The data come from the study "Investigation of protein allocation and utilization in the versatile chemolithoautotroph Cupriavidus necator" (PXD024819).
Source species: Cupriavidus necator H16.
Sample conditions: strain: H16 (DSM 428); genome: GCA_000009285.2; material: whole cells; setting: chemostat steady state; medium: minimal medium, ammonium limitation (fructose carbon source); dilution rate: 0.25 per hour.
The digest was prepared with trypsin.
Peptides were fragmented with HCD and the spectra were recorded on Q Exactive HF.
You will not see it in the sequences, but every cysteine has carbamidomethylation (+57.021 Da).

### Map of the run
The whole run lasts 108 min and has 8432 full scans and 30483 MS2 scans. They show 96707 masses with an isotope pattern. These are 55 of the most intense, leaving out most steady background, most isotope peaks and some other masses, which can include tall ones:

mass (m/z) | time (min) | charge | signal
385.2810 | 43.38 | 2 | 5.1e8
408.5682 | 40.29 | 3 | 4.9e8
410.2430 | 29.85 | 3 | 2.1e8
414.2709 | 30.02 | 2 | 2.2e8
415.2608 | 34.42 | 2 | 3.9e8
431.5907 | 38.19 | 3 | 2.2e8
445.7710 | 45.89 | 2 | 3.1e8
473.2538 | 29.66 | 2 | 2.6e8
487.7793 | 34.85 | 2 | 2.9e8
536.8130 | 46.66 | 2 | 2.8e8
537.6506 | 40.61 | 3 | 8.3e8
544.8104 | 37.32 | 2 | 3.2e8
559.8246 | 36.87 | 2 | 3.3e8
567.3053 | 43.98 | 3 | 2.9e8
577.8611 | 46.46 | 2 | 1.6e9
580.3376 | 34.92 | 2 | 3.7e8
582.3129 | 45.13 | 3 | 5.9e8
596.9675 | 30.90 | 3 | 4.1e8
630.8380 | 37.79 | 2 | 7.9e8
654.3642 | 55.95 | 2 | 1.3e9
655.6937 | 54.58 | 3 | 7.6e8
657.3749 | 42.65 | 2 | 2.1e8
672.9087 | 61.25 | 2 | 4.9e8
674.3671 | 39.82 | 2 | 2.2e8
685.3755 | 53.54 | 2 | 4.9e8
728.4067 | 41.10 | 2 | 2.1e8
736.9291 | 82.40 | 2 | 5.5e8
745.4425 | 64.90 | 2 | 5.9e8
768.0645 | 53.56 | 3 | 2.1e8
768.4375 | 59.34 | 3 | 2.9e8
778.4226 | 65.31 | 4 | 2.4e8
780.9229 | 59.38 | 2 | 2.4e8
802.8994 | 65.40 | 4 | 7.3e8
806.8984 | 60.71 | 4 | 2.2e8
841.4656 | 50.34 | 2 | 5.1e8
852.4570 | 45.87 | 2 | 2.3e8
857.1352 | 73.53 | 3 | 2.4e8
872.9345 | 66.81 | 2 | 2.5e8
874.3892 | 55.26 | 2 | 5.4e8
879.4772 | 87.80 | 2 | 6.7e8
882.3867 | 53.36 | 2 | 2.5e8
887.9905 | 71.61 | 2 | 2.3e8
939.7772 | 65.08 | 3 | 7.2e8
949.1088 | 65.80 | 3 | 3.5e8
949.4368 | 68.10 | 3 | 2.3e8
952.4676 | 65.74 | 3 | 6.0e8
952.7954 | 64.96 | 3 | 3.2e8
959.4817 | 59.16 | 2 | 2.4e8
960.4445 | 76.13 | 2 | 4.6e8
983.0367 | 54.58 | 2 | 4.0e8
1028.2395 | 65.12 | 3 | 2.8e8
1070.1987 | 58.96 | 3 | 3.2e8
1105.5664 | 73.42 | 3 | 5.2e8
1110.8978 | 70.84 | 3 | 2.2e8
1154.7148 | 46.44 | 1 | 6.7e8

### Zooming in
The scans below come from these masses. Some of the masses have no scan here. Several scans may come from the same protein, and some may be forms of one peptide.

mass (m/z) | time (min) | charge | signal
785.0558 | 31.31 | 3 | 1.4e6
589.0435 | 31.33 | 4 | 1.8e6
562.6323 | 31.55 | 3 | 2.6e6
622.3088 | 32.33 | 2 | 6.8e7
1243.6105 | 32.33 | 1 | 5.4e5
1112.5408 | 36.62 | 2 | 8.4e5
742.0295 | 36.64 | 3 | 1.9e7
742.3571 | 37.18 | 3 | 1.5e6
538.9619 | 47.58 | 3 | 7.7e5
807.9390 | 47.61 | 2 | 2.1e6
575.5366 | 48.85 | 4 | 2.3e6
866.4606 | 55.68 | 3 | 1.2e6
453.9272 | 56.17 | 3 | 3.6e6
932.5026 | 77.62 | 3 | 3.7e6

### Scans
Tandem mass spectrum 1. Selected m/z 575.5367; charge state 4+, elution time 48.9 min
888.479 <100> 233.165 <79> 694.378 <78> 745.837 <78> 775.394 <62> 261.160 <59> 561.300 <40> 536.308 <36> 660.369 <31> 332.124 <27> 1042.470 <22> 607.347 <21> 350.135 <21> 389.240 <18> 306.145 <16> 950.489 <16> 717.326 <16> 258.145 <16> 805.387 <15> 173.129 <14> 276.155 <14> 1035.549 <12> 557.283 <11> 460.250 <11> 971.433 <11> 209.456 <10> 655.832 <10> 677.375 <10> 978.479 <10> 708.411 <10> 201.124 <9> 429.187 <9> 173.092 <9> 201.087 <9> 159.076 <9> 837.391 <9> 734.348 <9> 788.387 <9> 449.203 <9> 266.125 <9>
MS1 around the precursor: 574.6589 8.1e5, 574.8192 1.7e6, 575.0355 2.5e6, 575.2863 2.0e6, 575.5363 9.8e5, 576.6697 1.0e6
Fragment ions: 276.155 = y2 +EK, 389.240 = y3 +L, 536.308 = y4 +F, 607.347 = y5 +A, 694.378 = y6 +S, 350.135 = b3 +DSF, 449.203 = b4 +V, 978.479 = b9, 717.326 = b14²⁺, 745.837 = b15²⁺ +G, 258.145 = y2-H2O, 788.387 = y15-H2O²⁺, 332.124 = b3-H2O, 950.489 = a9, 306.145 = int(SAF)
What it could be:
* DSFVAALHHPDGGEGISAFLEK picked at isotope +2	90%

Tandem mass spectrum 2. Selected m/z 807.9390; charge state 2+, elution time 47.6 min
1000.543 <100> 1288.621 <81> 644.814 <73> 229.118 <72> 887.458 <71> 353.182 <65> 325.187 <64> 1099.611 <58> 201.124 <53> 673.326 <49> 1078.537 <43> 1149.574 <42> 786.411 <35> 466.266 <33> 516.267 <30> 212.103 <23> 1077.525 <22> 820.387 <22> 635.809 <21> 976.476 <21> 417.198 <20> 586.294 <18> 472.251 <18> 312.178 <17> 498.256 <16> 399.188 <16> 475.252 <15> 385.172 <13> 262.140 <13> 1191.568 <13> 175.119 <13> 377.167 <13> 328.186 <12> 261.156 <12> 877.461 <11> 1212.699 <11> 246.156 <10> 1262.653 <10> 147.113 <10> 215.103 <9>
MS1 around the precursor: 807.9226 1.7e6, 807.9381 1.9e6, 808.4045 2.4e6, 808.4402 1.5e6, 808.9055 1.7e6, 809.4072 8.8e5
Fragment ions: 175.119 = y1 +R, 246.156 = y2 +A, 472.251 = y4 +PE, 586.294 = y5 +N, 673.326 = y6 +S, 786.411 = y7 +I, 887.458 = y8 +T, 1000.543 = y9 +L, 1099.611 = y10 +V, 1212.699 = y11 +L, 215.103 = b2 +VD, 516.267 = b5 +STL, 385.172 = b4-H2O, 498.256 = b5-H2O, 417.198 = int(DSTL)
What it could be:
* VDSTLVLTISNPEAR	99%
Probably co-isolated: DIVPNTGVCALVDDK (2+), giving 147.113 = y1, 229.118 = b2, 262.140 = y2, 328.186 = b3, 377.167 = y3, 820.387 = y7, 976.476 = y9, 1077.525 = y10, 1191.568 = y11, 1288.621 = y12

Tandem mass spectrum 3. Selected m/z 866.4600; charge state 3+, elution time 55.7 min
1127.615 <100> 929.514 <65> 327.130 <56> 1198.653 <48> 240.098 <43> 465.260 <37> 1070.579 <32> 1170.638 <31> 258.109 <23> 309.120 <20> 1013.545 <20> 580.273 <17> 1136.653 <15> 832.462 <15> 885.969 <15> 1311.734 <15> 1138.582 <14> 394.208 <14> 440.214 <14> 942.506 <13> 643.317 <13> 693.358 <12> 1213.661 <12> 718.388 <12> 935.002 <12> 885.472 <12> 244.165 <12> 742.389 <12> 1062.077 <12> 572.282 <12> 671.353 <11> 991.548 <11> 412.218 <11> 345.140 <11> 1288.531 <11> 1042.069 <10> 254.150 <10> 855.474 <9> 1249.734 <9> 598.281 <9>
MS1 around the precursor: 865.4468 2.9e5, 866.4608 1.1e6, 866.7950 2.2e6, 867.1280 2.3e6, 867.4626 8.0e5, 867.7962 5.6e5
Fragment ions: 832.462 = y8, 929.514 = y9 +P, 465.260 = y9²⁺, 1127.615 = y11 +PT, 1198.653 = y12 +A, 1311.734 = y13 +L, 885.472 = y17²⁺, 935.002 = y18²⁺ +V, 991.548 = y19²⁺ +L, 1042.069 = y20²⁺ +T, 1070.579 = y21²⁺ +G, 1170.638 = y23²⁺ +SL, 258.109 = b2 +EQ, 345.140 = b3 +S, 718.388 = y7-NH3, 1013.545 = y10-NH3, 240.098 = b2-H2O, 327.130 = b3-H2O, 440.214 = b4-H2O, 598.281 = b6-H2O, 885.969 = y17²⁺ M+1
What it could be:
* EQSLGTLVSFSHLAPTPPGMTVTVK	99%

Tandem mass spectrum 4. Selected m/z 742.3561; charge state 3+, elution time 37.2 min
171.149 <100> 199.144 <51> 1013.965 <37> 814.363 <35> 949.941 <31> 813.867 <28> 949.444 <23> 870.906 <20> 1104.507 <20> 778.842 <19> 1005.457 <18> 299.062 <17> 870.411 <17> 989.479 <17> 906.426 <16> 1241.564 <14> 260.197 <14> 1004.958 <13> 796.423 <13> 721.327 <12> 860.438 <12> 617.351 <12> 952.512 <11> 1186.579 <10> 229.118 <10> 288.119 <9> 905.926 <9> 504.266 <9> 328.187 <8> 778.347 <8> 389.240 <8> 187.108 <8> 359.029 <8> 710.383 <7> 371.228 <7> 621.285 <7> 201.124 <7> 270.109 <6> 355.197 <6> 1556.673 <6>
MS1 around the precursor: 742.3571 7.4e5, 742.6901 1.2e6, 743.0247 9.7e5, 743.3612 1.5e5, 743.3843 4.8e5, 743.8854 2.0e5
Fragment ions: 260.197 = y2 +LK, 389.240 = y3 +E, 504.266 = y4 +D, 617.351 = y5 +I, 860.438 = y8 +GAD, 989.479 = y9 +E, 1104.507 = y10 +N(deam), 1241.564 = y11 +H, 621.285 = y11²⁺, 721.327 = y13²⁺ +AE, 778.347 = y14²⁺ +N, 813.867 = y15²⁺ +A, 870.411 = y16²⁺ +I, 905.926 = y17²⁺ +A, 949.444 = y18²⁺ +S, 1013.965 = y19²⁺ +E, 199.144 = b2 +VV, 328.187 = b3 +E, 371.228 = y3-H2O, 1004.958 = y19-H2O²⁺, 1005.457 = y19-NH3²⁺, 171.149 = a2, 201.124 = int(VE-CO), 229.118 = int(VE), 270.109 = int(ESA-H2O), 288.119 = int(ESA), 814.363 = y15²⁺ M+1, 870.906 = y16²⁺ M+1, 906.426 = y17²⁺ M+1, 949.941 = y18²⁺ M+1
What it could be:
* VVESAIANAEHN(deam)EGADIDELK	99%

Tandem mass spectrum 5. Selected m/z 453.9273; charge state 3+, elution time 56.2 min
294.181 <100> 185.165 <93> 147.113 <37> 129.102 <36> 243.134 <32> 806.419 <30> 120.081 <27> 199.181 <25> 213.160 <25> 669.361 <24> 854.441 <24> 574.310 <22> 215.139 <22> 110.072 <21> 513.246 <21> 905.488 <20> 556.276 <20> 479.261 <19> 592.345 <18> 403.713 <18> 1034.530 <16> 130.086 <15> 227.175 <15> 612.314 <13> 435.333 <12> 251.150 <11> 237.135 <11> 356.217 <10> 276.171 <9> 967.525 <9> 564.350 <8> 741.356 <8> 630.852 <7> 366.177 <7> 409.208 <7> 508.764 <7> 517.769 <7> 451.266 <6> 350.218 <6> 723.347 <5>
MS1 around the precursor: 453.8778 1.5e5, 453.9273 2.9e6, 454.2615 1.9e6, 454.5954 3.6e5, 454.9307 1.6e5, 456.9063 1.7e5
Fragment ions: 147.113 = y1 +K, 294.181 = y2 +F, 409.208 = y3 +D, 556.276 = y4 +F, 669.361 = y5 +L, 806.419 = y6 +H, 403.713 = y6²⁺, 905.488 = y7 +V, 1034.530 = y8 +E, 517.769 = y8²⁺, 574.310 = y9²⁺ +L, 630.852 = y10²⁺ +L, 213.160 = b2 +VL, 129.102 = y1-H2O, 130.086 = y1-NH3, 276.171 = y2-H2O, 508.764 = y8-H2O²⁺, 185.165 = a2, 199.181 = int(LL-CO), 215.139 = int(LE-CO), 227.175 = int(LL), 237.135 = int(VH), 243.134 = int(LE), 251.150 = int(HL), 350.218 = int(VHL), 356.217 = int(LLE), 366.177 = int(EVH), 479.261 = int(LEVH), 513.246 = int(HLFD), 110.072 = Imm-H, 120.081 = Imm-F
What it could be:
* VLLEVHLFDFK	99%

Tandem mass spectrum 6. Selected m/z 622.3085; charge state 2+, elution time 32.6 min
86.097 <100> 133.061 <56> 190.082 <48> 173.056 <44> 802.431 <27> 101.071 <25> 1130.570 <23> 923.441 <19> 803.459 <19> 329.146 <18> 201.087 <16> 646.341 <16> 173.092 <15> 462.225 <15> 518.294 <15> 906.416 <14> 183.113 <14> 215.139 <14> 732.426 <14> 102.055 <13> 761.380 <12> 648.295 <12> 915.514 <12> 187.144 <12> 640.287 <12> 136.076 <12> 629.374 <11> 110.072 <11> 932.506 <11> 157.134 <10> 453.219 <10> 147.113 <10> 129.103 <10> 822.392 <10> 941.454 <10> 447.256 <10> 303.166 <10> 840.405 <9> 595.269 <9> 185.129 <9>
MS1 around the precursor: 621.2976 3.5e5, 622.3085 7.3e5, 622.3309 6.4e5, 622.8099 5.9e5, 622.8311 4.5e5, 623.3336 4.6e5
Fragment ions: 133.061 = y1 +N, 190.082 = y2 +G, 303.166 = y3 +L, 640.287 = b5, 840.405 = b7 +TV, 941.454 = b8 +T, 173.056 = y2-NH3, 822.392 = b7-H2O, 923.441 = b8-H2O, 462.225 = b8-H2O²⁺, 101.071 = a1, 187.144 = int(IT-CO), 215.139 = int(IT), 86.097 = Imm-L/I, 110.072 = Imm-H
What it could be:
* QTCHITVTLGN	99%

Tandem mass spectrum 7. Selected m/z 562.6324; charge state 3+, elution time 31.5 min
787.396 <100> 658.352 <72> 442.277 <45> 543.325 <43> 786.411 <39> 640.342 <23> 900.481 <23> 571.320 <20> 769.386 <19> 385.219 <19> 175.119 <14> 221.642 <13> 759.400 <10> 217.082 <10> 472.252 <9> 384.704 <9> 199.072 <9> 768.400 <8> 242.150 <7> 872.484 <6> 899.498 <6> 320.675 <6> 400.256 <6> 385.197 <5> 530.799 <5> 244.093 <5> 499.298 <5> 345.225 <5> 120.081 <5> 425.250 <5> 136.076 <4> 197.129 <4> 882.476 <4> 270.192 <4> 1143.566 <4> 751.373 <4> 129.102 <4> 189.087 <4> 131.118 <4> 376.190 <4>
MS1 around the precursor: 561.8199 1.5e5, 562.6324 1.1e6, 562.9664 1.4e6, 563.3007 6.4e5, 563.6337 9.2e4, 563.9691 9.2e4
Fragment ions: 175.119 = y1 +R, 345.225 = y3 +AV, 442.277 = y4 +P, 221.642 = y4²⁺, 543.325 = y5 +T, 786.411 = y7 +QD, 899.498 = y8 +L, 270.192 = b2 +RI, 385.219 = b3 +N(deam), 472.252 = b4 +S, 571.320 = b5 +V, 658.352 = b6 +S, 787.396 = b7 +E, 900.481 = b8 +L, 1143.566 = b10 +QD, 425.250 = y4-NH3, 768.400 = y7-H2O, 384.704 = y7-H2O²⁺, 640.342 = b6-H2O, 320.675 = b6-H2O²⁺, 769.386 = b7-H2O, 385.197 = b7-H2O²⁺, 882.476 = b8-H2O, 759.400 = a7, 872.484 = a8, 189.087 = int(SE-CO), 199.072 = int(SE-H2O), 217.082 = int(SE), 242.150 = int(LQ), 244.093 = int(QD)
What it could be:
* RIN(deam)SVSELQDTPAVR	90%

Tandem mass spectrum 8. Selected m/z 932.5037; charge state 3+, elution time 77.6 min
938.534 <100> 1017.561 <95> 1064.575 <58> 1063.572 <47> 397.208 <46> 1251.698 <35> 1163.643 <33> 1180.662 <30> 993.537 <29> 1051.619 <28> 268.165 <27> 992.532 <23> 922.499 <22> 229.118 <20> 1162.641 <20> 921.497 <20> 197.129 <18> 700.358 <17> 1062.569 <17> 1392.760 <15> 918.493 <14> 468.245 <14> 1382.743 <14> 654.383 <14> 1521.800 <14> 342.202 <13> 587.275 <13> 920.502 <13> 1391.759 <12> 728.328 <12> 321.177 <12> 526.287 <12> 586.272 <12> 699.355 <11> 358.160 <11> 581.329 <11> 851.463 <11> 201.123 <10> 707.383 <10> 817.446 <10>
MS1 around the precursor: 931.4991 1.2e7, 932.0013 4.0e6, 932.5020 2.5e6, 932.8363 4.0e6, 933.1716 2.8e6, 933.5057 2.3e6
Fragment ions: 321.177 = y3 +SSK, 468.245 = y4 +F, 581.329 = y5 +L, 938.534 = y8 +PLF, 1051.619 = y9 +L, 1180.662 = y10 +E, 1251.698 = y11 +A, 1382.743 = y12 +M, 201.123 = b2 +LS, 918.493 = b8, 1017.561 = b9 +V, 707.383 = b13²⁺, 1162.641 = y10-H2O, 1163.643 = y10-NH3, 197.129 = int(VP), 229.118 = int(DL), 268.165 = int(PVA), 397.208 = int(PVAE), 526.287 = int(PTDLV)
What it could be:
* LSYKPTDLVPVAEMAELPLFLFSSK	90%

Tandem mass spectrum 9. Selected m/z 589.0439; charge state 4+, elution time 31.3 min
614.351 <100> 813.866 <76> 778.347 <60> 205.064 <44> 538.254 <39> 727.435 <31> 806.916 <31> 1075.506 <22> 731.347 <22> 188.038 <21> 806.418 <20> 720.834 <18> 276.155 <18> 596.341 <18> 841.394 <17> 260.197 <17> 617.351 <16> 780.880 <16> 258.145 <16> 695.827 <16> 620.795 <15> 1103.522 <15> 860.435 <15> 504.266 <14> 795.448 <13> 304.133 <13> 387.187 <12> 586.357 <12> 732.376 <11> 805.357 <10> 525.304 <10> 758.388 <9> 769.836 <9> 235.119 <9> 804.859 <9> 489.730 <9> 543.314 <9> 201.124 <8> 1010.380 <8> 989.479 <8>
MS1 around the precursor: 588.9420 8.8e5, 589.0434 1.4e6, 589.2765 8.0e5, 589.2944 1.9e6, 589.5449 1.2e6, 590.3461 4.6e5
Relative to scan 4, the neutral mass is about 128.10 Da heavier. Shared peaks include that scan's y2, y4, y5, y8, y9, y14²⁺ and y15²⁺.
Fragment ions: 260.197 = y2 +LK, 504.266 = y4 +DE, 617.351 = y5 +I, 732.376 = y6 +D, 860.435 = y8 +GA, 989.479 = y9 +E, 1103.522 = y10 +N, 620.795 = y11²⁺ +H, 720.834 = y13²⁺ +AE, 778.347 = y14²⁺ +N(deam), 813.866 = y15²⁺ +A, 543.314 = b5, 614.351 = b6 +A, 727.435 = b7 +I, 769.836 = y14-NH3²⁺, 804.859 = y15-H2O²⁺, 805.357 = y15-NH3²⁺, 525.304 = b5-H2O, 596.341 = b6-H2O, 586.357 = a6, 387.187 = int(VESA)
What it could be:
* KVVESAIAN(deam)AEHNEGADIDELK	99%

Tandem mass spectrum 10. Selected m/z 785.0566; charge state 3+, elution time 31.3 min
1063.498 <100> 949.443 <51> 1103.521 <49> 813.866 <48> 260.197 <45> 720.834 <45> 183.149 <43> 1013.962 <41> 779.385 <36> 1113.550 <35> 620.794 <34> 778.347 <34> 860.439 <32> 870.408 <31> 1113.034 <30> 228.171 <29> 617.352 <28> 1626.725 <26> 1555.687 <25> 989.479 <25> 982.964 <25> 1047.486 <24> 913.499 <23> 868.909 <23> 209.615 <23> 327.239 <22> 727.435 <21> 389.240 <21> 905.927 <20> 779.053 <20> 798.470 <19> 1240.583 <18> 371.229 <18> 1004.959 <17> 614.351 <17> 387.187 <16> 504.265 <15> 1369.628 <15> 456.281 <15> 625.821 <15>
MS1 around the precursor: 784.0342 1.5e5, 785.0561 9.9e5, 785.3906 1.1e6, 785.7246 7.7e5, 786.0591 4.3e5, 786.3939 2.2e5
Same neutral mass as scan 9, at another charge and at about the same time. Recurring here: scan 9's y5, y8, y9, y10, y11²⁺, y13²⁺, y14²⁺ and y15²⁺.
Fragment ions: 260.197 = y2 +LK, 389.240 = y3 +E, 504.265 = y4 +D, 617.352 = y5 +I, 860.439 = y8 +GAD, 989.479 = y9 +E, 1103.521 = y10 +N, 1240.583 = y11 +H, 620.794 = y11²⁺, 1369.628 = y12 +E, 720.834 = y13²⁺ +A, 1555.687 = y14 +N(deam), 778.347 = y14²⁺, 1626.725 = y15 +A, 813.866 = y15²⁺, 870.408 = y16²⁺ +I, 905.927 = y17²⁺ +A, 949.443 = y18²⁺ +S, 1013.962 = y19²⁺ +E, 1063.498 = y20²⁺ +V, 1113.034 = y21²⁺ +V, 228.171 = b2 +KV, 327.239 = b3 +V, 456.281 = b4 +E, 614.351 = b6 +SA, 727.435 = b7 +I, 798.470 = b8 +A, 913.499 = b9 +N(deam), 625.821 = b12²⁺ +AEH, 868.909 = b17²⁺, 982.964 = b19²⁺ +ID, 1047.486 = b20²⁺ +E, 371.229 = y3-H2O, 1004.959 = y19-H2O²⁺, 779.053 = p-H2O³⁺, 779.385 = p-NH3³⁺, 387.187 = int(VESA)
What it could be:
* KVVESAIAN(deam)AEHNEGADIDELK	99%

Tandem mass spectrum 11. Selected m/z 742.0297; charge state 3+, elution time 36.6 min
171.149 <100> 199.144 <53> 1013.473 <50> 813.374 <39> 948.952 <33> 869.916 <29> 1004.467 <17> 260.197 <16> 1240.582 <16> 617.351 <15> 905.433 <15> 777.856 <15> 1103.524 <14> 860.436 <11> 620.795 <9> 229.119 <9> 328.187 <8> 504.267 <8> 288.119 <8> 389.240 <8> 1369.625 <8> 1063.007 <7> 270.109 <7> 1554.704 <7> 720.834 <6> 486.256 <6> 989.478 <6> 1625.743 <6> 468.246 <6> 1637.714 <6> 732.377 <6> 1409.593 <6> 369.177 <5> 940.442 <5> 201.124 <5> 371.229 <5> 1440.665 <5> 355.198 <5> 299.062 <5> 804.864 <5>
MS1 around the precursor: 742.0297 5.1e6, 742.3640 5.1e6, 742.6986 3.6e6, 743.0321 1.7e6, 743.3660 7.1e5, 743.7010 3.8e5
Compared with scan 4, this peptide measures about 0.98 Da lighter. Recurring here: that scan's b2, b3, y2, y3, y4, y5, y8 and y9. Moved by the same mass, divided by the ion's charge: scan 4's y10 to 1103.524, y11 to 1240.582, y11²⁺ to 620.795, y13²⁺ to 720.834, y14²⁺ to 777.856.
Fragment ions: 260.197 = y2 +LK, 389.240 = y3 +E, 504.267 = y4 +D, 617.351 = y5 +I, 732.377 = y6 +D, 860.436 = y8 +GA, 989.478 = y9 +E, 1103.524 = y10 +N, 1240.582 = y11 +H, 620.795 = y11²⁺, 1369.625 = y12 +E, 1440.665 = y13 +A, 720.834 = y13²⁺, 1554.704 = y14 +N, 777.856 = y14²⁺, 1625.743 = y15 +A, 813.374 = y15²⁺, 869.916 = y16²⁺ +I, 905.433 = y17²⁺ +A, 948.952 = y18²⁺ +S, 1013.473 = y19²⁺ +E, 1063.007 = y20²⁺ +V, 199.144 = b2 +VV, 328.187 = b3 +E, 486.256 = b5 +SA, 371.229 = y3-H2O, 804.864 = y15-NH3²⁺, 940.442 = y18-NH3²⁺, 1004.467 = y19-H2O²⁺, 468.246 = b5-H2O, 171.149 = a2, 201.124 = int(VE-CO), 229.119 = int(VE), 270.109 = int(ESA-H2O), 288.119 = int(ESA)
What it could be:
* VVESAIANAEHNEGADIDELK	99%

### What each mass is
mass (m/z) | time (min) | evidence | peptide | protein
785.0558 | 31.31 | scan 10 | KVVESAIAN(deam)AEHNEGADIDELK | rplV
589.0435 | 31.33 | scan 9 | KVVESAIAN(deam)AEHNEGADIDELK | rplV
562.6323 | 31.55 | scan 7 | RIN(deam)SVSELQDTPAVR | rpmD
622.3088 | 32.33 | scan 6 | QTCHITVTLGN | rplV
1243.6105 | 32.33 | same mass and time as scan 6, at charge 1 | QTCHITVTLGN | rplV
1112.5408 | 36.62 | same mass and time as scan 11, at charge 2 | VVESAIANAEHNEGADIDELK | rplV
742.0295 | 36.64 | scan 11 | VVESAIANAEHNEGADIDELK | rplV
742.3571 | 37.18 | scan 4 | VVESAIANAEHN(deam)EGADIDELK | rplV
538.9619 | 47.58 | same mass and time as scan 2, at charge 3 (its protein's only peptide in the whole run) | VDSTLVLTISNPEAR | Enoyl-CoA hydratase (Q0KCM9) (rests on one peptide)
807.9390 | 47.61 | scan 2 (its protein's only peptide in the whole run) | VDSTLVLTISNPEAR | Enoyl-CoA hydratase (Q0KCM9) (rests on one peptide)
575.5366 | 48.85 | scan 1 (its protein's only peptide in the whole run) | DSFVAALHHPDGGEGISAFLEK picked at isotope +2 | Enoyl-CoA hydratase (Q0KCM9) (rests on one peptide)
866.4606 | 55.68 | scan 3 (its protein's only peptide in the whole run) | EQSLGTLVSFSHLAPTPPGMTVTVK | Thioesterase (Q0KF81) (rests on one peptide)
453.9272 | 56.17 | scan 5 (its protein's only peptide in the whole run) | VLLEVHLFDFK | Bifunctional riboflavin kinase/FMN adenylyltransferase (Q0K7A1) (rests on one peptide)
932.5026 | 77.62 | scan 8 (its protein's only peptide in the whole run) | LSYKPTDLVPVAEMAELPLFLFSSK | Probable extra-cytoplasmic solute receptor (Q0K2A5) (rests on one peptide)

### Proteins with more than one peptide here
- Scans 1 and 2: 2 peptides of Enoyl-CoA hydratase (H16_A1101, Q0KCM9). These scans cover residues 10-24 and 232-253 of its 259 residues.
- Scans 4, 6, 9, 10 and 11: 3 peptides of Large ribosomal subunit protein uL22 (rplV, Q0K624). These scans cover residues 49-70 and 99-109 of its 109 residues.